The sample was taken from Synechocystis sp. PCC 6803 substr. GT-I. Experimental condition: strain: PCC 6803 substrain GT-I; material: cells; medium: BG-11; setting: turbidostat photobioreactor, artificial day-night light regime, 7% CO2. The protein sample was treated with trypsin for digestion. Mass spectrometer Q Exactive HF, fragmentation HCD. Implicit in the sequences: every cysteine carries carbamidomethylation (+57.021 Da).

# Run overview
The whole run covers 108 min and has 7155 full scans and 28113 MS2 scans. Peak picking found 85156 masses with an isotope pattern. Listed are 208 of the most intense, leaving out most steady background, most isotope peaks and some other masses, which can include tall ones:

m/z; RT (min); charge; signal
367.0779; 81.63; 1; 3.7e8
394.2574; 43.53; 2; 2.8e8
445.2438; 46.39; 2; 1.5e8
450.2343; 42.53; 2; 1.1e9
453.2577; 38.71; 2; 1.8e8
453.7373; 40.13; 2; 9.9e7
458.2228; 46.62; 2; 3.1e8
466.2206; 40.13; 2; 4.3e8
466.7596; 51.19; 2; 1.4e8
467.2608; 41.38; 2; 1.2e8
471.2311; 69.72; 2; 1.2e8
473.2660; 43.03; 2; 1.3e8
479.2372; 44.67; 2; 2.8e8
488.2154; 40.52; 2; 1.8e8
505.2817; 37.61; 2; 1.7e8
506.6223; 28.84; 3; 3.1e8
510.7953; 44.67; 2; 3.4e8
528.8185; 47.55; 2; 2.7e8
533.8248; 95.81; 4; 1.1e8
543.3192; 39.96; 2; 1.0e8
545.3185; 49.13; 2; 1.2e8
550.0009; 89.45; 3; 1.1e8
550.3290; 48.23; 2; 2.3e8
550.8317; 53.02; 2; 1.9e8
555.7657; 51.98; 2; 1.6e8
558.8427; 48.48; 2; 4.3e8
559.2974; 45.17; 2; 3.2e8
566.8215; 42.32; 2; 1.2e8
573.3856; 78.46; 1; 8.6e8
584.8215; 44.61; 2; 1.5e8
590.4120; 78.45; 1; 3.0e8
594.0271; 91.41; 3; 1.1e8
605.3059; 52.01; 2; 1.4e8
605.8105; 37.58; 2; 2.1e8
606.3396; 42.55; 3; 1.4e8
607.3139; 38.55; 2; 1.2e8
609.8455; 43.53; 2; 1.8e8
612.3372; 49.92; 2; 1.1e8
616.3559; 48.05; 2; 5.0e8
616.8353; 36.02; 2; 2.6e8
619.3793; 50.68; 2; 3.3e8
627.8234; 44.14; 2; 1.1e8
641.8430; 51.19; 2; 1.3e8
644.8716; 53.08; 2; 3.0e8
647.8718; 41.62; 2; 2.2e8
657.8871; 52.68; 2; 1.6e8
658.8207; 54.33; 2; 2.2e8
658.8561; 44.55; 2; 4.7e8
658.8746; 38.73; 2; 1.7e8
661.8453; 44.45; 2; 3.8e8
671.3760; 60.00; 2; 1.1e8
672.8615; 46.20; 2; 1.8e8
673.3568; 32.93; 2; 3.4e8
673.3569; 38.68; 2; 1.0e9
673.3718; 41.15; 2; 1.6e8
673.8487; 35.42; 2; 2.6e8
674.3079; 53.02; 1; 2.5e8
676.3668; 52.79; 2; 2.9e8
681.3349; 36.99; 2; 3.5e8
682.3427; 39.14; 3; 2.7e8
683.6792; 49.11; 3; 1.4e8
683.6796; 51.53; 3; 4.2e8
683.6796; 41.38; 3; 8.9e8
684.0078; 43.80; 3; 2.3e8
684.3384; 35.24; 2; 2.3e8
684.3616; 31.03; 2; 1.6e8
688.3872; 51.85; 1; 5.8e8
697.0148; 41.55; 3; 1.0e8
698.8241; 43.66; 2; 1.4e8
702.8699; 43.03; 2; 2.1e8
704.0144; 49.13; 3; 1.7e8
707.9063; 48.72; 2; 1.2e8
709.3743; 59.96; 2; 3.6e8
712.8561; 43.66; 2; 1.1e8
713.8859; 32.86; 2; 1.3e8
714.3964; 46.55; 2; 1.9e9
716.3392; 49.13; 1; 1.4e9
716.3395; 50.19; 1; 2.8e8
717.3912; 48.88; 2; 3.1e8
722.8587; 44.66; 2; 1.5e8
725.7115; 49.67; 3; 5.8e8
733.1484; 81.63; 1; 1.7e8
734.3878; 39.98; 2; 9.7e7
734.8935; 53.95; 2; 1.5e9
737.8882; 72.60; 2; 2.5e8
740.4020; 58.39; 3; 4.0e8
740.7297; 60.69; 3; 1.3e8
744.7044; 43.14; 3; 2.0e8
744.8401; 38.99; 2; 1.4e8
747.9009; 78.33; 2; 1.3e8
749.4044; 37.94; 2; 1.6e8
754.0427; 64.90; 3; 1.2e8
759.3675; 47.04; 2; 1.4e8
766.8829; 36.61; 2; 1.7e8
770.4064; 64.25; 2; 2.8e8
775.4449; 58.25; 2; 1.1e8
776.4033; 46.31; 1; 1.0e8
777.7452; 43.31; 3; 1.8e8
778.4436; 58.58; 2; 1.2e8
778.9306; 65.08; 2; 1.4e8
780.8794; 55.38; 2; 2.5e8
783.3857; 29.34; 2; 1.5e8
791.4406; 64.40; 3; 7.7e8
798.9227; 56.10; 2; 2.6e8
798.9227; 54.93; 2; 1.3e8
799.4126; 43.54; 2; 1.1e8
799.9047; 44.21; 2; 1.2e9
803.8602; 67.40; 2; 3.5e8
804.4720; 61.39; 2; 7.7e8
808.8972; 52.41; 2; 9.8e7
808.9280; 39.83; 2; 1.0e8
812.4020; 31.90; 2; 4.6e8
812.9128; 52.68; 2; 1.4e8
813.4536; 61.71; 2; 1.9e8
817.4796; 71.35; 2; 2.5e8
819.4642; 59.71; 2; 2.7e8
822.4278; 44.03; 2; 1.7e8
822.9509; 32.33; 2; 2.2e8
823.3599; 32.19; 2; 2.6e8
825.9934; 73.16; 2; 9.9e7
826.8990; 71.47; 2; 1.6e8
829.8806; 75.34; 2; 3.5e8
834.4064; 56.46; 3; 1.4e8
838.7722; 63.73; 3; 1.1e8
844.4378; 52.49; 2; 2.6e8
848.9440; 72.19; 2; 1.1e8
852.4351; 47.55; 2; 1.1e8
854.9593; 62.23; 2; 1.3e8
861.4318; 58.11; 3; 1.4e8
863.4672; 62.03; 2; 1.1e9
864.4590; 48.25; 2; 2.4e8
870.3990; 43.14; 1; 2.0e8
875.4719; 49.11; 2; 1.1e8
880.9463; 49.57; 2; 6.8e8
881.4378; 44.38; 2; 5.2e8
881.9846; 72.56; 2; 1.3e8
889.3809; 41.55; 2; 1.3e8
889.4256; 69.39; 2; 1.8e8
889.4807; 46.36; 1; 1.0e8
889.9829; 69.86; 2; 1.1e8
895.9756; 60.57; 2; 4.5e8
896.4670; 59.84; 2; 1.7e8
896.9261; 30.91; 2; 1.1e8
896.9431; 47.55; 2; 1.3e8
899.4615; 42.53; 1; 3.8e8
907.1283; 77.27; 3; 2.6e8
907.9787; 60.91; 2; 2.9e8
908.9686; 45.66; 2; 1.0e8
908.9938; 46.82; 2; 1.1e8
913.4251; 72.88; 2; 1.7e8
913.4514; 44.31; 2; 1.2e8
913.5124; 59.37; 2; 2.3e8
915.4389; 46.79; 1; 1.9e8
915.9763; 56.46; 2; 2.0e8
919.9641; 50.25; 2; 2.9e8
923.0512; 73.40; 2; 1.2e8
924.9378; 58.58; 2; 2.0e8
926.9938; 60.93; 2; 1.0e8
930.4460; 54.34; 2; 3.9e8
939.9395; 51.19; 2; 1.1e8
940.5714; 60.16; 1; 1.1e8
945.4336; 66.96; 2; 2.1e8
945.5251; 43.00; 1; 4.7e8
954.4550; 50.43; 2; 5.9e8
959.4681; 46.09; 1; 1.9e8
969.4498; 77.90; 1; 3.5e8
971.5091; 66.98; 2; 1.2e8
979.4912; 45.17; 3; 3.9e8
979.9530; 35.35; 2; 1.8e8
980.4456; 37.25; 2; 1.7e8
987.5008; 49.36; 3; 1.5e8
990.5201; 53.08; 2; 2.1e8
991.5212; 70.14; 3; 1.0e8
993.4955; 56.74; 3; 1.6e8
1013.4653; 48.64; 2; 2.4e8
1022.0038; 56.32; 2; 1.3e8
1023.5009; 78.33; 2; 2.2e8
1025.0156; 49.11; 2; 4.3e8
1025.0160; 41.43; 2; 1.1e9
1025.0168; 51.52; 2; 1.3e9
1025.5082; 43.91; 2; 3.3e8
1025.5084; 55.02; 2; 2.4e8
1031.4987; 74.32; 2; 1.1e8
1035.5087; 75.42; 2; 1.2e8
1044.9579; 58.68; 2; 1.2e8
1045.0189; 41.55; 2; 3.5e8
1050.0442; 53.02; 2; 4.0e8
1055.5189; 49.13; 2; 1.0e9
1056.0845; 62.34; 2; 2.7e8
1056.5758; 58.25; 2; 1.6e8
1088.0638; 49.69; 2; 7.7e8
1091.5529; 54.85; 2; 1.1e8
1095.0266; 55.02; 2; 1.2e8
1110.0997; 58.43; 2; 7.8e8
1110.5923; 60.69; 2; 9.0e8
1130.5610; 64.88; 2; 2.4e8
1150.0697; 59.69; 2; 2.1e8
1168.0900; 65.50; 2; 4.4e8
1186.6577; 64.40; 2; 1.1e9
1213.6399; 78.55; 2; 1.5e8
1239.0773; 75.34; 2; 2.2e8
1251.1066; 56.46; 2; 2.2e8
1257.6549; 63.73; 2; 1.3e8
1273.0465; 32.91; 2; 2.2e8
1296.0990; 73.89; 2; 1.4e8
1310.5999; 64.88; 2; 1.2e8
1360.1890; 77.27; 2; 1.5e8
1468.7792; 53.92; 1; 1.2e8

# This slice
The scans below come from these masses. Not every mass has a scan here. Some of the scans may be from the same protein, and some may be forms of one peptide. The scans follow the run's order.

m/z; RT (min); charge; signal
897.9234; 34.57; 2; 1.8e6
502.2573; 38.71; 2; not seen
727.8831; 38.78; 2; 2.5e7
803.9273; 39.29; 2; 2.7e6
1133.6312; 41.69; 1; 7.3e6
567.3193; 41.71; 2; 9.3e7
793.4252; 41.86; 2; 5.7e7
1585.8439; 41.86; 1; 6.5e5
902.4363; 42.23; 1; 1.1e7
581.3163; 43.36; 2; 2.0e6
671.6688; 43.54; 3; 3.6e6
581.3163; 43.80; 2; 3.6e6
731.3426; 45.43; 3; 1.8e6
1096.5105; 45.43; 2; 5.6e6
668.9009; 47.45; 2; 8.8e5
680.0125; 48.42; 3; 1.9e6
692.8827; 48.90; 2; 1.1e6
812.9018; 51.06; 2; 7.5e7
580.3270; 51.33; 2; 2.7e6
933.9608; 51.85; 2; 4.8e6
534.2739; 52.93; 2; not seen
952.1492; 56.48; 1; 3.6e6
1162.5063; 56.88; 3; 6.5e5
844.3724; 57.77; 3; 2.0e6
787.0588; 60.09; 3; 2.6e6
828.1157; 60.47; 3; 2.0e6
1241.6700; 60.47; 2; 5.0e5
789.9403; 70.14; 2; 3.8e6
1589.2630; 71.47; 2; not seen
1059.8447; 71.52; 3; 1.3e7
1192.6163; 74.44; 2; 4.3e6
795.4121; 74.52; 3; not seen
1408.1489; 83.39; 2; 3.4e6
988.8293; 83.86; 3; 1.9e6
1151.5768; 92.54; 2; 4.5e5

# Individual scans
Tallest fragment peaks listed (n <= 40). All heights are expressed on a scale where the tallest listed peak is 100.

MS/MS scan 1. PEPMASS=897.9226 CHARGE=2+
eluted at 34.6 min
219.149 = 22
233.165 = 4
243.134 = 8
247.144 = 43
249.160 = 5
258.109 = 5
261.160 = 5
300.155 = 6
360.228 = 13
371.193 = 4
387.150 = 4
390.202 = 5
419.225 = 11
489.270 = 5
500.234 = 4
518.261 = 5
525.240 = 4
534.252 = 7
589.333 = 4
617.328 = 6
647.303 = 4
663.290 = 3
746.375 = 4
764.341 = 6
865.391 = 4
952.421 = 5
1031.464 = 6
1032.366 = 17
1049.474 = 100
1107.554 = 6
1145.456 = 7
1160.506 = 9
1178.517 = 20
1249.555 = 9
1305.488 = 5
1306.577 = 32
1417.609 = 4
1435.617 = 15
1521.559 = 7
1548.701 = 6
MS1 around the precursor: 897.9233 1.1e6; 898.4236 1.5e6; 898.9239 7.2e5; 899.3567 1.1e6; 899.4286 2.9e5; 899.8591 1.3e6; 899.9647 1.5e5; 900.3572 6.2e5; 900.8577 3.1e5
Annotated peaks: 419.225 y4; 534.252 y5 +D; 663.290 y6 +E; 764.341 y7 +T; 865.391 y8 +T; 952.421 y9 +S; 1049.474 y10 +P; 525.240 y10^2; 1178.517 y11 +E; 1249.555 y12 +A; 1306.577 y13 +G; 1435.617 y14 +E; 1548.701 y15 +L; 247.144 b2 +VF; 360.228 b3 +L; 489.270 b4 +E; 617.328 b6 +GA; 746.375 b7 +E; 1031.464 y10-18; 1160.506 y11-18; 1417.609 y14-18; 219.149 a2; 589.333 a6; 233.165 FL-28 internal; 243.134 LE internal; 258.109 EGA internal; 261.160 FL internal; 300.155 LEG internal; 371.193 LEGA internal; 387.150 EGAE internal; 390.202 FLE internal
Peptide call: VFLEGAEPSTTEDGSQK [very strong]
Source protein: Slr1668 protein (slr1668, P74673)

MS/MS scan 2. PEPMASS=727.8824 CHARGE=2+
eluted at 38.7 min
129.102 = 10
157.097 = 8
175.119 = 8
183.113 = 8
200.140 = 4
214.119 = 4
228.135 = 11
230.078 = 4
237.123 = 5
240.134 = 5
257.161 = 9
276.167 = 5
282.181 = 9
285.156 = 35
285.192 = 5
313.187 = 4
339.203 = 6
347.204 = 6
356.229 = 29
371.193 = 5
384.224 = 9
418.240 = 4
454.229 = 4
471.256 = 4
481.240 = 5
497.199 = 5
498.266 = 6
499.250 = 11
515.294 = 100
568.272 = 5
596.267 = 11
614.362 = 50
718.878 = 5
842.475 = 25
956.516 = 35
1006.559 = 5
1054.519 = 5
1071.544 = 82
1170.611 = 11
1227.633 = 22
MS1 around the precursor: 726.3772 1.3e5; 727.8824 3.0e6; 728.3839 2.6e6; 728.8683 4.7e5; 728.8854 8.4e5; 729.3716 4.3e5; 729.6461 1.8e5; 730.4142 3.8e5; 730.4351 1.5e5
Annotated peaks: 175.119 y1 +R; 276.167 y2 +T; 347.204 y3 +A; 418.240 y4 +A; 515.294 y5 +P; 614.362 y6 +V; 842.475 y8 +ID; 956.516 y9 +N; 1071.544 y10 +D; 1170.611 y11 +V; 1227.633 y12 +G; 228.135 b3 +AGV; 285.156 b4 +G; 384.224 b5 +V; 499.250 b6 +D; 498.266 y5-17; 1054.519 y10-17; 481.240 b6-18; 596.267 b7-17; 200.140 a3; 257.161 a4; 356.229 a5; 471.256 a6; 718.878 parent-18^2; 129.102 GV-28 internal; 157.097 GV internal; 214.119 GVG internal; 230.078 DN internal; 240.134 PAA internal; 313.187 GVGV internal; 339.203 VPAA internal; 371.193 VGVD internal
Peptide call: AGVGVDNIDVPAATR [very strong]
Source protein: D-3-phosphoglycerate dehydrogenase (serA, P73821)

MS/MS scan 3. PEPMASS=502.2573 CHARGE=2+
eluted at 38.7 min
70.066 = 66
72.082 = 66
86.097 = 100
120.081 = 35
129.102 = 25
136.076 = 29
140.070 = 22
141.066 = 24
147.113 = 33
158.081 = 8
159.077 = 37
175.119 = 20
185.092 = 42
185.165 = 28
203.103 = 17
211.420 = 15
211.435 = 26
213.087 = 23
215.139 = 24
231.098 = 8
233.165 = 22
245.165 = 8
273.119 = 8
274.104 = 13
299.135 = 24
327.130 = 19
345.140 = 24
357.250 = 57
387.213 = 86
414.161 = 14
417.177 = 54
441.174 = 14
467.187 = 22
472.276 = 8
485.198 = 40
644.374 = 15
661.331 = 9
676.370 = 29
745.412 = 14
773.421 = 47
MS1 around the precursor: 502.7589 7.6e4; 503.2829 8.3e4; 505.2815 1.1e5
Annotated peaks: 147.113 y1 +K; 357.250 y3 +PL; 472.276 y4 +D; 676.370 y6 +GF; 773.421 y7 +P; 387.213 y7^2; 231.098 b2 +ET; 129.102 y1-18; 213.087 b2-18; 203.103 a2; 417.177 PGFD internal; 70.066 P immonium; 86.097 L/I immonium; 120.081 F immonium
Peptide call: ETPGFDPLK [very strong]
Source protein: Uncharacterized protein sll0005 (sll0005, Q55680)

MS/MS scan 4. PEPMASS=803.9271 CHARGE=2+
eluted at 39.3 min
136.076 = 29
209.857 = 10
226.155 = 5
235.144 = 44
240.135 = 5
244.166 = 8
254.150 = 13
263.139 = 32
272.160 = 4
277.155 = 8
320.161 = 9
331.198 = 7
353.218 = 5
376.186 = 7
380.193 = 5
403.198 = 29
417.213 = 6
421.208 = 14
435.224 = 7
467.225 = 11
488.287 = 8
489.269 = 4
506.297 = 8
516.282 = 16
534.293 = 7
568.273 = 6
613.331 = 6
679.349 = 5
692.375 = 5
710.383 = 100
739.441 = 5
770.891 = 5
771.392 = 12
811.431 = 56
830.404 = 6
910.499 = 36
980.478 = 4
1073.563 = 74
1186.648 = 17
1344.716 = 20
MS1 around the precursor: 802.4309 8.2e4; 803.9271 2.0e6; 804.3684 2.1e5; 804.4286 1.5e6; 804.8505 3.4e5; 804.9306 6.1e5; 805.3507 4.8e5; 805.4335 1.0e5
Annotated peaks: 244.166 y2 +PK; 331.198 y3 +S; 516.282 y5 +NA; 613.331 y6 +P; 710.383 y7 +P; 811.431 y8 +T; 910.499 y9 +V; 1073.563 y10 +Y; 1186.648 y11 +I; 1344.716 y13 +GT; 263.139 b2 +YV; 320.161 b3 +G; 421.208 b4 +T; 534.293 b5 +I; 226.155 y2-18; 692.375 y7-18; 403.198 b4-18; 679.349 b6-18; 235.144 a2; 506.297 a5; 254.150 GTI-18 internal; 272.160 GTI internal; 277.155 IY internal; 380.193 PPNA internal; 435.224 GTIY internal; 467.225 PPNAS internal; 136.076 Y immonium
Peptide call: YVGTIYVTPPNASPK [very strong]
Source protein: Slr1668 protein (slr1668, P74673)

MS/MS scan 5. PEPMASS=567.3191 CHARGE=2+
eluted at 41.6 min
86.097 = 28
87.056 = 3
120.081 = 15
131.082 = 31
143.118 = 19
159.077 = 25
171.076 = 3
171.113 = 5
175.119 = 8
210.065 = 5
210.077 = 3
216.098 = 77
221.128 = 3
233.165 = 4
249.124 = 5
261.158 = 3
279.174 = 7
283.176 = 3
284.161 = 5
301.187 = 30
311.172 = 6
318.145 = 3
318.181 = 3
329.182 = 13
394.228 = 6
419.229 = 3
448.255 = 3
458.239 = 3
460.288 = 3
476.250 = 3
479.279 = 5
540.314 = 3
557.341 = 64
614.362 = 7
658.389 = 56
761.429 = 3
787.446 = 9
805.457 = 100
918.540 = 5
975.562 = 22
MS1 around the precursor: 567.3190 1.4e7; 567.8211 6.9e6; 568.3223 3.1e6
Annotated peaks: 175.119 y1 +R; 460.288 y4 +SVV; 557.341 y5 +P; 279.174 y5^2; 658.389 y6 +T; 805.457 y7 +F; 918.540 y8 +L; 975.562 y9 +G; 159.077 b2 +SA; 216.098 b3 +G; 329.182 b4 +L; 476.250 b5 +F; 540.314 y5-17; 787.446 y7-18; 394.228 y7-18^2; 479.279 y9-18^2; 311.172 b4-18; 458.239 b5-18; 131.082 a2; 301.187 a4; 448.255 a5; 143.118 GL-28 internal; 171.113 GL internal; 221.128 FT-28 internal; 233.165 LF-28 internal; 249.124 FT internal; 261.158 LF internal; 284.161 PSV internal; 318.181 GLF internal; 419.229 GLFT internal; 86.097 L/I immonium; 120.081 F immonium
Peptide call: SAGLFTPSVVR [very strong]
Source protein: Sll1130 protein (sll1130, P73488)

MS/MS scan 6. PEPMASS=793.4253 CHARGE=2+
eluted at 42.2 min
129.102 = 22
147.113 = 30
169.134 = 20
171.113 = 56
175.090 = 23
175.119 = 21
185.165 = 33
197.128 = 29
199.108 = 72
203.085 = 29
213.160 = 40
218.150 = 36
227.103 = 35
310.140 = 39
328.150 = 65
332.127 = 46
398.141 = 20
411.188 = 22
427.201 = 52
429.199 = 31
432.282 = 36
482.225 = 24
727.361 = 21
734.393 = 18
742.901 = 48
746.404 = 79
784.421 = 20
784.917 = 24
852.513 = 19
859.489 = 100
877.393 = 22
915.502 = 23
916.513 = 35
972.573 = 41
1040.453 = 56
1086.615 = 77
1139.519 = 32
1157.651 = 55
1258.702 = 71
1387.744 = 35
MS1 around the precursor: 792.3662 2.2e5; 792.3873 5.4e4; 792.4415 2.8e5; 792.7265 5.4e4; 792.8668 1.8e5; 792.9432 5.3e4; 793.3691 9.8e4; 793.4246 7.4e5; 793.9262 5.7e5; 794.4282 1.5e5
Annotated peaks: 147.113 y1 +K; 218.150 y2 +A; 432.282 y4 +TL; 746.404 y7 +NAE; 859.489 y8 +I; 972.573 y9 +L; 1086.615 y10 +N; 1157.651 y11 +A; 1258.702 y12 +T; 1387.744 y13 +E; 742.901 y14^2 +P; 199.108 b2 +TP; 328.150 b3 +E; 429.199 b4 +T; 727.361 b7 +ANL; 129.102 y1-18; 734.393 y14-17^2; 310.140 b3-18; 411.188 b4-18; 482.225 b5-18; 171.113 a2; 784.421 parent-18^2; 784.917 parent-17^2; 227.103 PE internal
Peptide call: TPETANLINAETLAK [very strong]
Source protein: D-3-phosphoglycerate dehydrogenase (serA, P73821)

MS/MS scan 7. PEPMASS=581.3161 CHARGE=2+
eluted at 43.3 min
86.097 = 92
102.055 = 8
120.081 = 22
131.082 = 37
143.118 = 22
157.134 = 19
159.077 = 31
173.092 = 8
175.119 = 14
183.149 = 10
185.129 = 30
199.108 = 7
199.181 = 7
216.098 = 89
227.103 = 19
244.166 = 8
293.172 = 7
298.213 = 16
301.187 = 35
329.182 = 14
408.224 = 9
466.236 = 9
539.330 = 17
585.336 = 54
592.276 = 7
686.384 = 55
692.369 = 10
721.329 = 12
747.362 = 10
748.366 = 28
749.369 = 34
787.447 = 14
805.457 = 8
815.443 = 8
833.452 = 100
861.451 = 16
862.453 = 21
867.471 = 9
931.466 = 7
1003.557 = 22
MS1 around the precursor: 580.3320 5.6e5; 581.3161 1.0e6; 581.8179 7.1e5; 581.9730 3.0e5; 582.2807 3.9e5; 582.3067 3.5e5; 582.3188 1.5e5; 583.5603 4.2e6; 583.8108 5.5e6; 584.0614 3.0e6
Relative to scan 5, the neutral mass is about 27.99 Da heavier. Shared peaks include that scan's b2, b3, b4 and y1. Shifted by that mass, divided by the ion's charge: that scan's y5 to 585.336, y5^2 to 293.172, y6 to 686.384, y7 to 833.452, y9 to 1003.557.
Annotated peaks: 175.119 y1 +R; 585.336 y5; 293.172 y5^2; 686.384 y6 +T; 833.452 y7 +F; 1003.557 y9 +GL; 159.077 b2 +SA; 216.098 b3 +G; 329.182 b4 +L; 815.443 y7-18; 408.224 y7-18^2; 131.082 a2; 301.187 a4; 199.108 TP internal; 86.097 L/I immonium; 120.081 F immonium
Peptide call: SAGLFTPS(+27.99)VVR [strong]
Source protein: Sll1130 protein (sll1130, P73488)

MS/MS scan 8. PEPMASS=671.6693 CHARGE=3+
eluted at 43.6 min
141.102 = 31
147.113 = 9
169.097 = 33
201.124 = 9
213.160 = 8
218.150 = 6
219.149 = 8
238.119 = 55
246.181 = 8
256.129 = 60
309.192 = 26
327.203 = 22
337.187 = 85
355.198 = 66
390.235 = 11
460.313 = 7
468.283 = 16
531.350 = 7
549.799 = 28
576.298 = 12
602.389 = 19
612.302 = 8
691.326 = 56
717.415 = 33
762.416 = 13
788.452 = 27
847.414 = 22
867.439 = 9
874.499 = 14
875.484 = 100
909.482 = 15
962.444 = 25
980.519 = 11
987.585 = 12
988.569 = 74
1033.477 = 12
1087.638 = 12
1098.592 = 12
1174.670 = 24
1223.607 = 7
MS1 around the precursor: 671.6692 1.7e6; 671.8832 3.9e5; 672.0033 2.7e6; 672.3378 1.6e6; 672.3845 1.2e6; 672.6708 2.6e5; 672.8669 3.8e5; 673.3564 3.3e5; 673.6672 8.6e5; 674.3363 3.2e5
Annotated peaks: 147.113 y1 +K; 218.150 y2 +A; 390.235 y4 +TA; 576.298 y6 +AD; 691.326 y7 +D; 847.414 y9 +GV; 962.444 y10 +D; 1033.477 y11 +A; 201.124 b2 +LS; 762.416 b7; 909.482 b8 +F; 980.519 b9 +A; 1223.607 b12 +ADG; 612.302 b12^2
Peptide call: LSPHN(+0.98)IVFAADGVDADTAAK [strong]
Source protein: Plastocyanin (petE, P21697)

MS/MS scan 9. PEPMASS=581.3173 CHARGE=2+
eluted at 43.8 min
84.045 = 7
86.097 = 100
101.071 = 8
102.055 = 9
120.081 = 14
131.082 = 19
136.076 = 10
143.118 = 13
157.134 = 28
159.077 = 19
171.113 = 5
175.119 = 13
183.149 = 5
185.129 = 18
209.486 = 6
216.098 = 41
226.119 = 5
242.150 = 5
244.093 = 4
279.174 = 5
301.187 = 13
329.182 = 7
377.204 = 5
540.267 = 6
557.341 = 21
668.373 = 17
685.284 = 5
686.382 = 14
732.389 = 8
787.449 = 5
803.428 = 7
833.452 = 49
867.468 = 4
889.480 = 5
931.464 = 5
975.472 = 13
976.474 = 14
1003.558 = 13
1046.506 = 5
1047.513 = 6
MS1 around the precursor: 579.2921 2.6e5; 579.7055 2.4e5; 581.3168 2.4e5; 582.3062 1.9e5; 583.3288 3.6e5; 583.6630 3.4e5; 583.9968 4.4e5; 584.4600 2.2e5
The same precursor as scan 7. A modification may sit on another residue here, which would move the fragments between the two sites. The peaks in common include scan 7's b2, b3, b4, y1, y6, y7 and y9.
Annotated peaks: 175.119 y1 +R; 557.341 y5; 279.174 y5^2; 686.382 y6 +T(+27.99); 833.452 y7 +F; 1003.558 y9 +GL; 159.077 b2 +SA; 216.098 b3 +G; 329.182 b4 +L; 668.373 y6-18; 131.082 a2; 301.187 a4; 143.118 GL-28 internal; 171.113 GL internal; 242.150 AGL internal; 86.097 L/I immonium; 120.081 F immonium
Peptide call: SAGLFT(+27.99)PSVVR [strong]
Source protein: Sll1130 protein (sll1130, P73488)

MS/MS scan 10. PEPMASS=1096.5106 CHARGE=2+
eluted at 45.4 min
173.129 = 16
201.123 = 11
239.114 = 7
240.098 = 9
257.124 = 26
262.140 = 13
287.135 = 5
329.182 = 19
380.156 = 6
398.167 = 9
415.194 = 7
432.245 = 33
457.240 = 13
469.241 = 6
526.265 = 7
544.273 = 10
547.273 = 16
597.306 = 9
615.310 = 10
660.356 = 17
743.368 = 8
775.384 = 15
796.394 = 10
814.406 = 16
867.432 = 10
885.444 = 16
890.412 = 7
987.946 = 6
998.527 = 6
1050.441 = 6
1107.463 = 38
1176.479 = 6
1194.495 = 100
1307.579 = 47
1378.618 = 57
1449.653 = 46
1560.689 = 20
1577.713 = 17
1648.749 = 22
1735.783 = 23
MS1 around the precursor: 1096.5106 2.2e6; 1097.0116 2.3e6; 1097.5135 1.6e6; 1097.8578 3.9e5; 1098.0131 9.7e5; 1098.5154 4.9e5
Annotated peaks: 262.140 y2 +DK; 432.245 y4 +GL; 547.273 y5 +D; 660.356 y6 +L; 775.384 y7 +D; 890.412 y8 +D; 1050.441 y9 +C; 1107.463 y10 +G; 1194.495 y11 +S; 1307.579 y12 +I; 1378.618 y13 +A; 1449.653 y14 +A; 1577.713 y15 +Q; 1648.749 y16 +A; 1735.783 y17 +S; 201.123 b2 +SL; 329.182 b3 +Q; 457.240 b4 +Q; 544.273 b5 +S; 615.310 b6 +A; 743.368 b7 +Q; 814.406 b8 +A; 885.444 b9 +A; 998.527 b10 +I; 1176.479 y11-18; 1560.689 y15-17; 987.946 y19-17^2; 526.265 b5-18; 796.394 b8-18; 867.432 b9-18; 173.129 a2; 257.124 QQ internal; 287.135 QSA internal; 415.194 QQSA internal
Peptide call: SLQQSAQAAISGCDDLDGLDK [very strong]
Source protein: Phenylalanine--tRNA ligase alpha subunit (pheS, Q55187)

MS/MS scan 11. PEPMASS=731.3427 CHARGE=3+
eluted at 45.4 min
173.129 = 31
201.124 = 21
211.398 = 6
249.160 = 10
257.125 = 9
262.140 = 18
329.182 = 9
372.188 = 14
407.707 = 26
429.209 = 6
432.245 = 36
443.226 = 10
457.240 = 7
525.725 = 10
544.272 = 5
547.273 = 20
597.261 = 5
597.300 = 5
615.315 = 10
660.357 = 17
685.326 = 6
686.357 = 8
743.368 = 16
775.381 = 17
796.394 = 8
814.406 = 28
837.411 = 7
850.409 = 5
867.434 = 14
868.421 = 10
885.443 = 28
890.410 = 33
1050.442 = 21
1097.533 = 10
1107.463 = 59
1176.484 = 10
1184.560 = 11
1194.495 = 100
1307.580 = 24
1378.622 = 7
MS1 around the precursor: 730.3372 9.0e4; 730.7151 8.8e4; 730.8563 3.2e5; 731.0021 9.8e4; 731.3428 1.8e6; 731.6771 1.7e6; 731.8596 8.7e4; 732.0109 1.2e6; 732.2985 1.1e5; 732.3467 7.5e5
The same neutral mass as scan 10, in a different charge state and at about the same time. Recurring here: scan 10's y6, y7, y8, y9, y10, y11, y12 and y13.
Annotated peaks: 262.140 y2 +DK; 432.245 y4 +GL; 547.273 y5 +D; 660.357 y6 +L; 775.381 y7 +D; 890.410 y8 +D; 1050.442 y9 +C; 525.725 y9^2; 1107.463 y10 +G; 1194.495 y11 +S; 1307.580 y12 +I; 1378.622 y13 +A; 201.124 b2 +SL; 329.182 b3 +Q; 457.240 b4 +Q; 544.272 b5 +S; 615.315 b6 +A; 743.368 b7 +Q; 814.406 b8 +A; 885.443 b9 +A; 1176.484 y11-18; 597.300 b6-18; 796.394 b8-18; 867.434 b9-18; 868.421 b9-17; 173.129 a2; 257.125 QQ internal
Peptide call: SLQQSAQAAISGCDDLDGLDK [very strong]
Source protein: Phenylalanine--tRNA ligase alpha subunit (pheS, Q55187)

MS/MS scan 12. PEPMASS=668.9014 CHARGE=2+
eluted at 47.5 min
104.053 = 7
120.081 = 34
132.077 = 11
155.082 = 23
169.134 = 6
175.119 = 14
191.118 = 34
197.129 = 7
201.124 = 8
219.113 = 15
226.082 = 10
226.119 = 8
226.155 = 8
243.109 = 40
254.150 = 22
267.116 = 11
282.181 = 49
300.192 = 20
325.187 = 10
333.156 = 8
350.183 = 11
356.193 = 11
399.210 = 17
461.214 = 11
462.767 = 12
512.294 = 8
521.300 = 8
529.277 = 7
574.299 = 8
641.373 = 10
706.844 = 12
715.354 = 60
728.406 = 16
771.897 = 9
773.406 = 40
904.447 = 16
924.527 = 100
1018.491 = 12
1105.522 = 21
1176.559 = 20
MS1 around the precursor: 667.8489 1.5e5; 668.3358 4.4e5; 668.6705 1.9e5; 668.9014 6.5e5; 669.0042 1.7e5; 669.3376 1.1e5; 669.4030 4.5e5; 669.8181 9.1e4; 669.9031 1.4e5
Annotated peaks: 175.119 y1 +R; 641.373 y6; 728.406 y7 +S; 924.527 y9 +PV; 462.767 y9^2; 201.124 b2 +LS; 300.192 b3 +V; 356.193 y7-17^2; 282.181 b3-18
Peptide call: LSVLPVSPAIANR [very strong]
Source protein: Tymocyte protein cThy28kD (slr1468, P74153)
Looks chimeric with: AFNQLPGVASNMGGFISHR (3+, m/z 668.33): 219.113 b2; 333.156 b3; 399.210 y3; 461.214 b4; 512.294 y4; 574.299 b5; 773.406 y7; 904.447 y8; 1018.491 y9; 1105.522 y10; 1176.559 y11

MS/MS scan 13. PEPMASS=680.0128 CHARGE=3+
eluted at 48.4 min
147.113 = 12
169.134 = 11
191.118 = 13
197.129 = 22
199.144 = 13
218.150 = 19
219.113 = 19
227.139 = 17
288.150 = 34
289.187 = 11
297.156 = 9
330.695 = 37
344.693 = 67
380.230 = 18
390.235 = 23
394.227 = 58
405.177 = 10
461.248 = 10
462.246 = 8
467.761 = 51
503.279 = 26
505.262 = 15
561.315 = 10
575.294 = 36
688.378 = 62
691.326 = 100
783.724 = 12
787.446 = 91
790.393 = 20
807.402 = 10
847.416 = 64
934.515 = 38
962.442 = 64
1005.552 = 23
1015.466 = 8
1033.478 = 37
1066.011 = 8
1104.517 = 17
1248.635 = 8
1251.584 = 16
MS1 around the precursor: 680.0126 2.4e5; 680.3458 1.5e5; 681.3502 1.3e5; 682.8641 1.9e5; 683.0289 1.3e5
Compared with scan 8, the neutral mass is about 25.03 Da heavier. Shared peaks include that scan's y1, y2, y4, y7, y9, y10 and y11. Moved by the same mass: that scan's b7 to 787.446, b8 to 934.515, b9 to 1005.552, b12 to 1248.635.
Annotated peaks: 147.113 y1 +K; 218.150 y2 +A; 289.187 y3 +A; 390.235 y4 +T; 505.262 y5 +D; 691.326 y7 +DA; 790.393 y8 +V; 847.416 y9 +G; 962.442 y10 +D; 1033.478 y11 +A; 1104.517 y12 +A; 1251.584 y13 +F; 227.139 b2 +(+26.02)-LS; 461.248 b4 +PH; 575.294 b5 +N; 288.150 b5^2; 688.378 b6 +I; 344.693 b6^2; 787.446 b7 +V; 394.227 b7^2; 934.515 b8 +F; 467.761 b8^2; 1005.552 b9 +A; 503.279 b9^2; 1248.635 b12 +ADG; 1015.466 y11-18; 199.144 a2; 191.118 FA-28 internal; 219.113 FA internal; 405.177 FAAD internal; 462.246 PHNI internal; 561.315 PHNIV internal
Peptide call: (+26.02)-LSPHNIVFAADGVDADTAAK [moderate]
Source protein: Plastocyanin (petE, P21697), if the peptide is right

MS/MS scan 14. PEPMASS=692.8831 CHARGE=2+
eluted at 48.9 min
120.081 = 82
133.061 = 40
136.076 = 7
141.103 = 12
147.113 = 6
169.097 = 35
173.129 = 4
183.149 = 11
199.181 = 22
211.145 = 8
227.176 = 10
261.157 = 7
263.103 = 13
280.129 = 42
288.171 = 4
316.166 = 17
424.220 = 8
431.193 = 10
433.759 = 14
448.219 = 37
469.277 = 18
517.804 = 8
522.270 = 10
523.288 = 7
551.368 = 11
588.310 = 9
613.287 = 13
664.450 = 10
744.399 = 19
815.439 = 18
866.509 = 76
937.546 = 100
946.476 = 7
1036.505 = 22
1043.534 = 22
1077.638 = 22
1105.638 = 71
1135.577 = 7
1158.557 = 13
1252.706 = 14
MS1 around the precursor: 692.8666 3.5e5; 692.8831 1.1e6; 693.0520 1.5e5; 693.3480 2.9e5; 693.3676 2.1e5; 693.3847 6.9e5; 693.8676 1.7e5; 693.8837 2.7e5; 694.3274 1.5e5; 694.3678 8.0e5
Annotated peaks: 133.061 y1 +N; 280.129 y2 +F; 448.219 y4 +PA; 551.368 b5; 664.450 b6 +L; 866.509 b8 +SD; 433.759 b8^2; 937.546 b9 +A; 469.277 b9^2; 517.804 b10^2 +P; 1105.638 b11 +A; 1252.706 b12 +F; 263.103 y2-17; 431.193 y4-17; 1043.534 y10-17; 1077.638 a11; 141.103 PA-28 internal; 169.097 PA internal; 199.181 LI-28 internal; 227.176 LI internal; 316.166 PAF internal; 120.081 F immonium
Peptide call: RPALILSDAPAFN [very strong]
Source protein: Sll1130 protein (sll1130, P73488)

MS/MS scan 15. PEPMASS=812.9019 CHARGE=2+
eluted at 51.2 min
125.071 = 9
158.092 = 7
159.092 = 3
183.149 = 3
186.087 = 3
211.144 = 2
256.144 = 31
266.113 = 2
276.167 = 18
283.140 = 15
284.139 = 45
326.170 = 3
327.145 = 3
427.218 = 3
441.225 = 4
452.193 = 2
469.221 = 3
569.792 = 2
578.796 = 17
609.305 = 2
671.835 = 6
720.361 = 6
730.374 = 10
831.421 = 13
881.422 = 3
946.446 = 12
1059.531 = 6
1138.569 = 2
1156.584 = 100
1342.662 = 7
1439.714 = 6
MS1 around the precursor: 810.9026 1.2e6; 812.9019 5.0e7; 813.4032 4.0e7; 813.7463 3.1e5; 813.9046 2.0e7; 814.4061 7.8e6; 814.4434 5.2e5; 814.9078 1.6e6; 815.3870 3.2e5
Annotated peaks: 276.167 y2 +TR; 730.374 y6; 831.421 y7 +T; 946.446 y8 +D; 1059.531 y9 +L; 1156.584 y10 +P; 578.796 y10^2; 1342.662 y11 +W; 671.835 y11^2; 1439.714 y12 +P; 720.361 y12^2; 186.087 b2 +NA; 283.140 b3 +P; 469.221 b4 +W; 1138.569 y10-18; 569.792 y10-18^2; 266.113 b3-17; 452.193 b4-17; 158.092 a2; 441.225 a4; 183.149 PL-28 internal; 211.144 PL internal; 256.144 PW-28 internal; 284.139 PW internal; 326.170 PLD internal; 427.218 PLDT internal; 609.305 PWPLD internal; 159.092 W immonium
Peptide call: NAPWPLDTPIEDTR [very strong]
Source protein: Sll1130 protein (sll1130, P73488)

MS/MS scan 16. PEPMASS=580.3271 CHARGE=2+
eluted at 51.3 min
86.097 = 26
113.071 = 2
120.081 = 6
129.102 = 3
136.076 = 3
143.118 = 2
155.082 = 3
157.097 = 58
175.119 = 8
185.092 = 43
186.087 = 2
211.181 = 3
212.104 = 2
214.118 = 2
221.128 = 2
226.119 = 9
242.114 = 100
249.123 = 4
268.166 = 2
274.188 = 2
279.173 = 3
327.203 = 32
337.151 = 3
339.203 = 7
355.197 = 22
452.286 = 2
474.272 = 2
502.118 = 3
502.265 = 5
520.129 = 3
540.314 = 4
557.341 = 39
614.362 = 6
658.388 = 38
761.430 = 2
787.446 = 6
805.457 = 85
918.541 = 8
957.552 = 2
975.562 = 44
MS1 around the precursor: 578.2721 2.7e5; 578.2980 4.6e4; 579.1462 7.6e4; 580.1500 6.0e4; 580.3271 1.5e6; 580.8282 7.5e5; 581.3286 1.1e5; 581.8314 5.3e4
Relative to scan 5, the neutral mass is about 26.02 Da heavier. The peaks in common include scan 5's y1, y5, y5^2, y6, y7, y8 and y9. Shifted by that mass: scan 5's b2 to 185.092, b3 to 242.114, b4 to 355.197, b5 to 502.265.
Annotated peaks: 175.119 y1 +R; 274.188 y2 +V; 557.341 y5 +PSV; 279.173 y5^2; 658.388 y6 +T; 805.457 y7 +F; 918.541 y8 +L; 975.562 y9 +G; 185.092 b2 +(+26.02)-SA; 242.114 b3 +G; 355.197 b4 +L; 502.265 b5 +F; 540.314 y5-17; 787.446 y7-18; 957.552 y9-18; 157.097 a2; 214.118 a3; 327.203 a4; 474.272 a5; 221.128 FT-28 internal; 249.123 FT internal; 86.097 L/I immonium; 120.081 F immonium
Peptide call: (+26.02)-SAGLFTPSVVR [moderate]
Source protein: Sll1130 protein (sll1130, P73488), if the peptide is right

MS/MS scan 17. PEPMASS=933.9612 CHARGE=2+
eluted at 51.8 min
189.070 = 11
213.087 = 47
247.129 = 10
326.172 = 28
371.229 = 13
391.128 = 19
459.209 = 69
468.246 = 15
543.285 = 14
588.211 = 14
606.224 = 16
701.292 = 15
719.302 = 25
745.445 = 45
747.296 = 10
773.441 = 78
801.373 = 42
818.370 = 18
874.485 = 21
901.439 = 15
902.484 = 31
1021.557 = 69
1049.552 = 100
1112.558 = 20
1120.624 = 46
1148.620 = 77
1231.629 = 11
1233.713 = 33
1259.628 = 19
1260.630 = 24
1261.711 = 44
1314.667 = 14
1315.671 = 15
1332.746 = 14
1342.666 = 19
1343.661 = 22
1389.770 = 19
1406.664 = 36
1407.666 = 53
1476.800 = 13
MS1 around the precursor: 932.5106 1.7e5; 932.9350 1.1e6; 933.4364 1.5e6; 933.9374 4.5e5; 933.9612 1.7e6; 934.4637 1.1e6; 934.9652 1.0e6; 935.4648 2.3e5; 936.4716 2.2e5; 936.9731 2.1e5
Annotated peaks: 773.441 y7; 902.484 y8 +E; 1049.552 y9 +F; 1148.620 y10 +V; 1261.711 y11 +L; 1332.746 y12 +A; 1389.770 y13 +G; 1476.800 y14 +S; 189.070 b2 +MG; 391.128 b4 +SD; 606.224 b7 +SGA; 719.302 b8 +L; 818.370 b9 +V; 371.229 y3-18; 588.211 b7-18; 701.292 b8-18
Peptide call: MGSDSGALVFEPSTVT(+27.99)IK [weak] / MGSDSGALVFEPS(+27.99)TVTIK [very weak] / MGSDSGALVFEPST(+27.99)VTIK [very weak]
The fragments leave the site open.
Source protein: Plastocyanin (petE, P21697)

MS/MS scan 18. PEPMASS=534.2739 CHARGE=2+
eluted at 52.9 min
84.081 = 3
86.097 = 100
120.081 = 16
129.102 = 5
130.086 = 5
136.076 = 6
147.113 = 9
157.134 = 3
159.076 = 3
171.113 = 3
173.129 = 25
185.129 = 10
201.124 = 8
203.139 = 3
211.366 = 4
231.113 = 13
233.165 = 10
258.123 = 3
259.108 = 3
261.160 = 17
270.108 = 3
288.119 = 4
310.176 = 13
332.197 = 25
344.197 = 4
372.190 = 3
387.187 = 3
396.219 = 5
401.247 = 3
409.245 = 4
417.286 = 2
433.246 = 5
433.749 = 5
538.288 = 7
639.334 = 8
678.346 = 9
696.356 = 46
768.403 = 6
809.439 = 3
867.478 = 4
Annotated peaks: 147.113 y1 +K; 310.176 y2 +Y; 409.245 y3 +V; 538.288 y4 +E; 639.334 y5 +T; 696.356 y6 +G; 809.439 y7 +I; 259.108 b2 +(-17.03)-QF; 372.190 b3 +I; 129.102 y1-18; 130.086 y1-17; 678.346 y6-18; 396.219 y7-18^2; 231.113 a2; 344.197 a3; 159.076 GT internal; 171.113 IG internal; 233.165 FI-28 internal; 261.160 FI internal; 270.108 GTE-18 internal; 288.119 GTE internal; 387.187 GTEV internal; 84.081 K-17 immonium; 86.097 L/I immonium; 120.081 F immonium; 136.076 Y immonium
Peptide call: (-17.03)-QFIGTEVYK [very strong]
Source protein: D-3-phosphoglycerate dehydrogenase (serA, P73821)

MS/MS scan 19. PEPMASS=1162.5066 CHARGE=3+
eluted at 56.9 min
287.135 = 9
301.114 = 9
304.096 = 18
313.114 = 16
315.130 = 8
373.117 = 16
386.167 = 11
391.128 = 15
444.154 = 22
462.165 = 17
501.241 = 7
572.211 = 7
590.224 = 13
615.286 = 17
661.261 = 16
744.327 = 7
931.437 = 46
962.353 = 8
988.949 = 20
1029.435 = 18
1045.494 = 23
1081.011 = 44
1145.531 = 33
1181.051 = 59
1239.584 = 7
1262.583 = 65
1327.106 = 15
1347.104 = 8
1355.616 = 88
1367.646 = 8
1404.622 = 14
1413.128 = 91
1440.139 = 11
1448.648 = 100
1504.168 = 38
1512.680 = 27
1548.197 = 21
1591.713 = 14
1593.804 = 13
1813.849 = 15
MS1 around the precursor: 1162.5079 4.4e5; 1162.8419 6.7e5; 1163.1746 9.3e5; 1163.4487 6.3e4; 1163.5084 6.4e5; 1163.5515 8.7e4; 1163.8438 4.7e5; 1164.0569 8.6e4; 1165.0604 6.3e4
Annotated peaks: 501.241 y4; 615.286 y5 +N; 744.327 y6 +E; 931.437 y15^2; 988.949 y16^2 +D; 1045.494 y17^2 +L; 1081.011 y18^2 +A; 1145.531 y19^2 +E; 1181.051 y20^2 +A; 1262.583 y21^2 +Y; 1327.106 y22^2 +E; 1355.616 y23^2 +G; 1413.128 y24^2 +D; 1448.648 y25^2 +A; 1512.680 y26^2 +Q; 1548.197 y27^2 +A; 1591.713 y28^2 +S; 304.096 b3 +DGM; 391.128 b4 +S; 462.165 b5 +A; 590.224 b6 +Q; 661.261 b7 +A; 962.353 b10 +DGE; 1347.104 y23-17^2; 1404.622 y24-17^2; 1440.139 y25-17^2; 1504.168 y26-17^2; 373.117 b4-18; 444.154 b5-18; 572.211 b6-18; 287.135 SAQ internal; 315.130 QAD internal; 386.167 AQAD internal
Peptide call: DGMSAQADGEYAEALDNYEEALRLEENPNDR [very strong]
Source protein: Photosystem I assembly protein Ycf3 (ycf3, P74063)

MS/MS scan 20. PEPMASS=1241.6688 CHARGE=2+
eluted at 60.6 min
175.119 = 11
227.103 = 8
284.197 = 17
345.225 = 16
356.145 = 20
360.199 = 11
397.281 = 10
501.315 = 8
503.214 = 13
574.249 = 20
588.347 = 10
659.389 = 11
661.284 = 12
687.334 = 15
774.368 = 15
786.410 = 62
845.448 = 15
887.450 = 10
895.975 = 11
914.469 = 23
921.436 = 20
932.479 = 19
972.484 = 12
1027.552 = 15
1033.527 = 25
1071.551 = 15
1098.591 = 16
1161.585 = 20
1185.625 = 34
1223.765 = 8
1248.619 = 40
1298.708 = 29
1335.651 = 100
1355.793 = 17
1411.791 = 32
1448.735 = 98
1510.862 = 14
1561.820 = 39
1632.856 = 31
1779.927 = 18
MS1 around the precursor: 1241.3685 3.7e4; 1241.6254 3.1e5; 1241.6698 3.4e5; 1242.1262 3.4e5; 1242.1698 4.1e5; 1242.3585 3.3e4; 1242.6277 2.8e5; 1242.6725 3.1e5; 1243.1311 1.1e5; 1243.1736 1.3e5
Annotated peaks: 175.119 y1 +R; 360.199 y3 +AN; 786.410 y7; 914.469 y8 +Q; 1027.552 y9 +I; 1098.591 y10 +A; 1185.625 y11 +S; 1298.708 y12 +L; 1411.791 y13 +I; 1510.862 y14 +V; 284.197 b3 +AVI; 397.281 b4 +I; 972.484 b9; 1071.551 b10 +V
Peptide call: AVIIMDSNQVILSAIQPETVANR [very strong]
Source protein: Putative regulatory protein ssl2874 (ssl2874, P74607)

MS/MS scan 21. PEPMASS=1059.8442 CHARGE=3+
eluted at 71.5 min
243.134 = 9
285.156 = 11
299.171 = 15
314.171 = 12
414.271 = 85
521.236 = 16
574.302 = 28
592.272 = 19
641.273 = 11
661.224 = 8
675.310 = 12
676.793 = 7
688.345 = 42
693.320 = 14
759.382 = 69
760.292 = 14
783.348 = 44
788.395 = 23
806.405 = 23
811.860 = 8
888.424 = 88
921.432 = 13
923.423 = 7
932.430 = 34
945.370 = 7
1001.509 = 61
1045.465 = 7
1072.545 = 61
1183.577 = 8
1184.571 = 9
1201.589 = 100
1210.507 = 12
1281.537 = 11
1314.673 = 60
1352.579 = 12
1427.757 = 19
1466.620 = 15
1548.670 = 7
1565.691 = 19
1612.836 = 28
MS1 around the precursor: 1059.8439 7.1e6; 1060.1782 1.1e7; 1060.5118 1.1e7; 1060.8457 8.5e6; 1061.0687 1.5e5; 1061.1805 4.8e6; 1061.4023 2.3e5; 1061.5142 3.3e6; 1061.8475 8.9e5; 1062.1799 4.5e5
Annotated peaks: 414.271 y4; 574.302 y5 +C; 688.345 y6 +N; 759.382 y7 +A; 888.424 y8 +E; 1001.509 y9 +L; 1072.545 y10 +A; 1201.589 y11 +E; 1314.673 y12 +I; 1427.757 y13 +L; 1612.836 y15 +GQ; 521.236 b5; 592.272 b6 +A; 693.320 b7 +T; 806.405 b8 +I; 921.432 b9 +D; 1210.507 b11 +CE; 1281.537 b12 +A; 1352.579 b13 +A; 1466.620 b14 +N; 1565.691 b15 +V; 1183.577 y11-18; 1184.571 y11-17; 675.310 b7-18; 788.395 b8-18; 1548.670 b15-17; 243.134 IE internal; 285.156 ANV internal; 299.171 GQL internal; 314.171 IEA internal
Peptide call: FTSGQATIDCEAANVGQLIEALEANCPGIK [very strong]
Source protein: Putative sulfur carrier protein slr0821 (slr0821, P74060)

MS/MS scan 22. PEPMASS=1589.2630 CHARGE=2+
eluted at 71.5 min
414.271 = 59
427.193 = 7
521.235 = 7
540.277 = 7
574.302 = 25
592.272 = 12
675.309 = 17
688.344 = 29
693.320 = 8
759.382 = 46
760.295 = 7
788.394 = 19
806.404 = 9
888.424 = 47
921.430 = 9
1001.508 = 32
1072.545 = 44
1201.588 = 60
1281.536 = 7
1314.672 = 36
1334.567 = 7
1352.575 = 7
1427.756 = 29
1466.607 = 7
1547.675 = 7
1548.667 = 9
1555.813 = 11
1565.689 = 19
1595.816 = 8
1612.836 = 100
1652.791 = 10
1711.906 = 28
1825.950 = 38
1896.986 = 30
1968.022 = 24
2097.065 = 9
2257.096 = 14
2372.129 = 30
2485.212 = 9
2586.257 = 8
The same neutral mass as scan 21, at another charge and at about the same time. Recurring here: that scan's y7, y8, y9, y10, y11, y12, y13 and y15.
Annotated peaks: 414.271 y4; 574.302 y5 +C; 688.344 y6 +N; 759.382 y7 +A; 888.424 y8 +E; 1001.508 y9 +L; 1072.545 y10 +A; 1201.588 y11 +E; 1314.672 y12 +I; 1427.756 y13 +L; 1555.813 y14 +Q; 1612.836 y15 +G; 1711.906 y16 +V; 1825.950 y17 +N; 1896.986 y18 +A; 1968.022 y19 +A; 2097.065 y20 +E; 2257.096 y21 +C; 2372.129 y22 +D; 2485.212 y23 +I; 2586.257 y24 +T; 521.235 b5; 592.272 b6 +A; 693.320 b7 +T; 806.404 b8 +I; 921.430 b9 +D; 1281.536 b12 +CEA; 1352.575 b13 +A; 1565.689 b15 +NV; 1595.816 y15-17; 675.309 b7-18; 788.394 b8-18; 1334.567 b13-18; 1547.675 b15-18; 1548.667 b15-17
Peptide call: FTSGQATIDCEAANVGQLIEALEANCPGIK [very strong]
Source protein: Putative sulfur carrier protein slr0821 (slr0821, P74060)

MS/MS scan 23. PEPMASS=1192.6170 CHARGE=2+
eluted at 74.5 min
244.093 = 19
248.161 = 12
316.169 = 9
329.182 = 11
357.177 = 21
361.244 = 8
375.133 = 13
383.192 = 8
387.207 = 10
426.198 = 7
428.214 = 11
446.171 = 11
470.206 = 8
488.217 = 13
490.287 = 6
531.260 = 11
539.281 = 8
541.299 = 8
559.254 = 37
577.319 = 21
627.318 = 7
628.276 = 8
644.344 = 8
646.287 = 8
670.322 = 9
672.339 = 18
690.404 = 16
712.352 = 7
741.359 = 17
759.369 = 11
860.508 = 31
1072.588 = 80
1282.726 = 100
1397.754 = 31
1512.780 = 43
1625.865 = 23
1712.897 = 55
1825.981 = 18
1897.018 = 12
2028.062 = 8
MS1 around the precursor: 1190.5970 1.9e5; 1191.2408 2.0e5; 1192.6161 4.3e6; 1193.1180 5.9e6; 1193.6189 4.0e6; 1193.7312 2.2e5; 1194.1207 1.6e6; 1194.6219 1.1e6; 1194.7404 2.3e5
Annotated peaks: 248.161 y2 +TK; 361.244 y3 +I; 490.287 y4 +E; 577.319 y5 +S; 690.404 y6 +L; 860.508 y8 +GL; 1072.588 y10 +PD; 1282.726 y12 +PL; 1397.754 y13 +D; 1512.780 y14 +D; 1625.865 y15 +L; 1712.897 y16 +S; 1825.981 y17 +L; 1897.018 y18 +A; 2028.062 y19 +M; 244.093 b3 +GDA; 357.177 b4 +I; 488.217 b5 +M; 559.254 b6 +A; 672.339 b7 +L; 759.369 b8 +S; 470.206 b5-18; 741.359 b8-18; 329.182 a4; 531.260 a6; 644.344 a7; 316.169 AIM internal; 383.192 LPDG internal; 387.207 AIMA internal
Peptide call: GDAIMALSLDDPLPDGLLSEITK [very strong]
Source protein: D-3-phosphoglycerate dehydrogenase (serA, P73821)

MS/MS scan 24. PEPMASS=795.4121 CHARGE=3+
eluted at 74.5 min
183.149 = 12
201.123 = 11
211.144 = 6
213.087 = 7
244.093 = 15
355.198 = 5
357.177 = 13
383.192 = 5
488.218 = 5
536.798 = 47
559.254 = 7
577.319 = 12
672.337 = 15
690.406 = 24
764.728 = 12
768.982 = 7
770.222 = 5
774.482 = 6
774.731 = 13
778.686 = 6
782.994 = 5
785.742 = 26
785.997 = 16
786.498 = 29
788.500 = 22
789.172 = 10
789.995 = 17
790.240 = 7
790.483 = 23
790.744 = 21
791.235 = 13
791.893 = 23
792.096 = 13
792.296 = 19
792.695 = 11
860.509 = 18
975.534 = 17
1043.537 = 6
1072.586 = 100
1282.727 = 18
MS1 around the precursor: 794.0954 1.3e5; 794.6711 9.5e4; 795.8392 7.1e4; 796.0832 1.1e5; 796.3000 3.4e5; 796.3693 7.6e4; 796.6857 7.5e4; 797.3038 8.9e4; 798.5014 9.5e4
Same neutral mass as scan 23, in a different charge state and at about the same time. The peaks in common include scan 23's b5, b6, b7, y5, y6, y8, y10 and y12.
Annotated peaks: 577.319 y5; 690.406 y6 +L; 860.509 y8 +GL; 975.534 y9 +D; 1072.586 y10 +P; 536.798 y10^2; 1282.727 y12 +PL; 244.093 b3 +GDA; 357.177 b4 +I; 488.218 b5 +M; 559.254 b6 +A; 672.337 b7 +L; 183.149 PL-28 internal; 201.123 LS internal; 211.144 PL internal; 213.087 DP internal; 383.192 LPDG internal
Peptide call: GDAIMALSLDDPLPDGLLSEITK [very strong]
Source protein: D-3-phosphoglycerate dehydrogenase (serA, P73821)

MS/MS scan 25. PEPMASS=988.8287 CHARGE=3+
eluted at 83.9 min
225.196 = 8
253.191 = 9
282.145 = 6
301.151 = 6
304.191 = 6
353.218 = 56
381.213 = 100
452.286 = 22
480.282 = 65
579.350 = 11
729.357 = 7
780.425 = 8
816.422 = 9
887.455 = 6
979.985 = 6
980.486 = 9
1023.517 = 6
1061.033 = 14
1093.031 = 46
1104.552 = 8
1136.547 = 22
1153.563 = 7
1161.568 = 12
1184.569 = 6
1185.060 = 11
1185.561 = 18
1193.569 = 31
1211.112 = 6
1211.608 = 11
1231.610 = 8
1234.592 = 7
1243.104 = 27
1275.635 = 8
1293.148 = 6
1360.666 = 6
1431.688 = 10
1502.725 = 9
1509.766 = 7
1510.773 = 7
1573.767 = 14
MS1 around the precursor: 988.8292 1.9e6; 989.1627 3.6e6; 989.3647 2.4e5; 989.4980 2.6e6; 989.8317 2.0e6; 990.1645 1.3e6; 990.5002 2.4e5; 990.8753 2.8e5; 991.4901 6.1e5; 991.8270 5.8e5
Annotated peaks: 1023.517 y9; 1231.610 y11 +HA; 1431.688 y13 +AE; 1502.725 y14 +A; 1573.767 y15 +A; 979.985 y19^2; 1093.031 y21^2 +PE; 1136.547 y22^2 +S; 1193.569 y23^2 +N; 1243.104 y24^2 +V; 282.145 b3 +(-17.03)-QGI; 381.213 b4 +V; 480.282 b5 +V; 579.350 b6 +V; 780.425 b8 +NS; 1509.766 y15-64; 1061.033 y21-64^2; 1104.552 y22-64^2; 1161.568 y23-64^2; 1184.569 y23-18^2; 1185.060 y23-17^2; 1211.112 y24-64^2; 1234.592 y24-17^2; 353.218 a4; 452.286 a5; 301.151 VNS internal; 980.486 y19^2 isotope; 1185.561 y23-17^2 isotope; 1211.608 y24-64^2 isotope; 1510.773 y15-64 isotope
Peptide call: (-17.03)-QGIVVVNSPEGNTIAAAEHALAM(+15.99)MMALAR [weak] / (-17.03)-QGIVVVNSPEGNTIAAAEHALAMM(+15.99)MALAR [very weak] / (-17.03)-QGIVVVNSPEGNTIAAAEHALAMMM(+15.99)ALAR [very weak]
The fragments leave the site open.
Source protein: D-3-phosphoglycerate dehydrogenase (serA, P73821)

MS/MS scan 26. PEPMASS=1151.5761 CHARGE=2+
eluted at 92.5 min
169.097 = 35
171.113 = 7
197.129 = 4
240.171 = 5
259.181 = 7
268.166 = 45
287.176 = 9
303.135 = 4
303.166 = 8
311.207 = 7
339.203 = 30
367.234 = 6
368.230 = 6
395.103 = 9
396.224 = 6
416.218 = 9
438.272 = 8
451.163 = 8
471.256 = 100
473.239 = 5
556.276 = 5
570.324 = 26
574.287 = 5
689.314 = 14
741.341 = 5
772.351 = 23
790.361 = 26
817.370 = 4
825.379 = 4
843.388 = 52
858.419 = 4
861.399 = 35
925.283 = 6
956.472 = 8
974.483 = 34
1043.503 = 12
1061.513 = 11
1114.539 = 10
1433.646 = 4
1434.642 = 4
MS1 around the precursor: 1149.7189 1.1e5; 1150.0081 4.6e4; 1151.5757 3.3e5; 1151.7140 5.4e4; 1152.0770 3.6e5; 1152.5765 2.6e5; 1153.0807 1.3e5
Annotated peaks: 303.166 y4; 471.256 y6 +PA; 570.324 y7 +V; 287.176 b2 +(+26.02)-FL; 416.218 b3 +E; 473.239 b4 +G; 574.287 b5 +T; 689.314 b6 +D; 790.361 b7 +T; 861.399 b8 +A; 974.483 b9 +L; 1061.513 b10 +S; 1433.646 b14; 556.276 b5-18; 772.351 b7-18; 843.388 b8-18; 956.472 b9-18; 1043.503 b10-18; 1114.539 b11-18; 259.181 a2; 169.097 PA internal; 171.113 AV internal; 197.129 VP internal; 268.166 VPA internal; 339.203 PAVA internal; 367.234 VPAV internal; 396.224 PAVAG internal; 1434.642 b14 isotope
Peptide call: (+26.02)-FLEGTDTALSAGDEVSIVPAVAGG [strong]
Source protein: Putative sulfur carrier protein slr0821 (slr0821, P74060)

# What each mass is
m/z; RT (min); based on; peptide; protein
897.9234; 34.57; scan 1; VFLEGAEPSTTEDGSQK; Slr1668 protein (P74673)
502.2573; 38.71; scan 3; ETPGFDPLK; sll0005
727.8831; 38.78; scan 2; AGVGVDNIDVPAATR; serA
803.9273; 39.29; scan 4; YVGTIYVTPPNASPK; Slr1668 protein (P74673)
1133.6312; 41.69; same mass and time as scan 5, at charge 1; SAGLFTPSVVR; Sll1130 protein (P73488)
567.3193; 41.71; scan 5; SAGLFTPSVVR; Sll1130 protein (P73488)
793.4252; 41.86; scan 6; TPETANLINAETLAK; serA
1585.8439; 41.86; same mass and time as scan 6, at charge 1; TPETANLINAETLAK; serA
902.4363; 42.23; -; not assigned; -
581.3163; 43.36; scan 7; SAGLFTPS(+27.99)VVR; Sll1130 protein (P73488)
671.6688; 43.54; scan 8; LSPHN(+0.98)IVFAADGVDADTAAK; petE
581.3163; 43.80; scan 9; SAGLFT(+27.99)PSVVR; Sll1130 protein (P73488)
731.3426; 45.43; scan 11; SLQQSAQAAISGCDDLDGLDK; pheS
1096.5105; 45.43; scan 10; SLQQSAQAAISGCDDLDGLDK; pheS
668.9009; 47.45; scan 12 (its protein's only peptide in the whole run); LSVLPVSPAIANR; Tymocyte protein cThy28kD (P74153) (rests on one peptide)
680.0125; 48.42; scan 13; (+26.02)-LSPHNIVFAADGVDADTAAK (uncertain); petE, if the peptide is right
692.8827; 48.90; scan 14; RPALILSDAPAFN; Sll1130 protein (P73488)
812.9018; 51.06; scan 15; NAPWPLDTPIEDTR; Sll1130 protein (P73488)
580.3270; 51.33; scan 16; (+26.02)-SAGLFTPSVVR (uncertain); Sll1130 protein (P73488), if the peptide is right
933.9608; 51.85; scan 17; MGSDSGALVFEPSTVT(+27.99)IK (site uncertain); petE
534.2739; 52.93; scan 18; (-17.03)-QFIGTEVYK; serA
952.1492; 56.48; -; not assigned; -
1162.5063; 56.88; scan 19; DGMSAQADGEYAEALDNYEEALRLEENPNDR; ycf3
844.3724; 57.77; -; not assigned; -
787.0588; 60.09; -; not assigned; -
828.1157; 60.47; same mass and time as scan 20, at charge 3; AVIIMDSNQVILSAIQPETVANR; ssl2874
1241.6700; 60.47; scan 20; AVIIMDSNQVILSAIQPETVANR; ssl2874
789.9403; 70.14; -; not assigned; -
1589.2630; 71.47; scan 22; FTSGQATIDCEAANVGQLIEALEANCPGIK; slr0821
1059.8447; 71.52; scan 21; FTSGQATIDCEAANVGQLIEALEANCPGIK; slr0821
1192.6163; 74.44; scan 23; GDAIMALSLDDPLPDGLLSEITK; serA
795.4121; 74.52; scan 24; GDAIMALSLDDPLPDGLLSEITK; serA
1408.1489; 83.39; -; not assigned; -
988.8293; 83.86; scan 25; (-17.03)-QGIVVVNSPEGNTIAAAEHALAM(+15.99)MMALAR (site uncertain); serA
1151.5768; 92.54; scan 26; (+26.02)-FLEGTDTALSAGDEVSIVPAVAGG; slr0821

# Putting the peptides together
- Scans 1 and 4: 2 peptides of Slr1668 protein (slr1668, P74673). These scans cover residues 176-207 of its 280 residues.
- Scans 2, 6, 18, 23, 24 and 25: 5 peptides of D-3-phosphoglycerate dehydrogenase (serA, P73821). These scans cover residues 98-141, 159-167, 232-246 and 520-542 of its 554 residues.
- Scans 5, 7, 9, 14 and 15: 3 peptides of Sll1130 protein (sll1130, P73488). These scans cover residues 26-38 and 54-78 of its 115 residues. Scan 16 may belong here too.
- Scans 8 and 17: 2 peptides of Plastocyanin (petE, P21697). These scans cover residues 35-52 and 64-83 of its 126 residues. Scan 13 may belong here too.
- Scans 21, 22 and 26: 2 peptides of Putative sulfur carrier protein slr0821 (slr0821, P74060). These scans cover residues 32-61 and 86-109 of its 109 residues.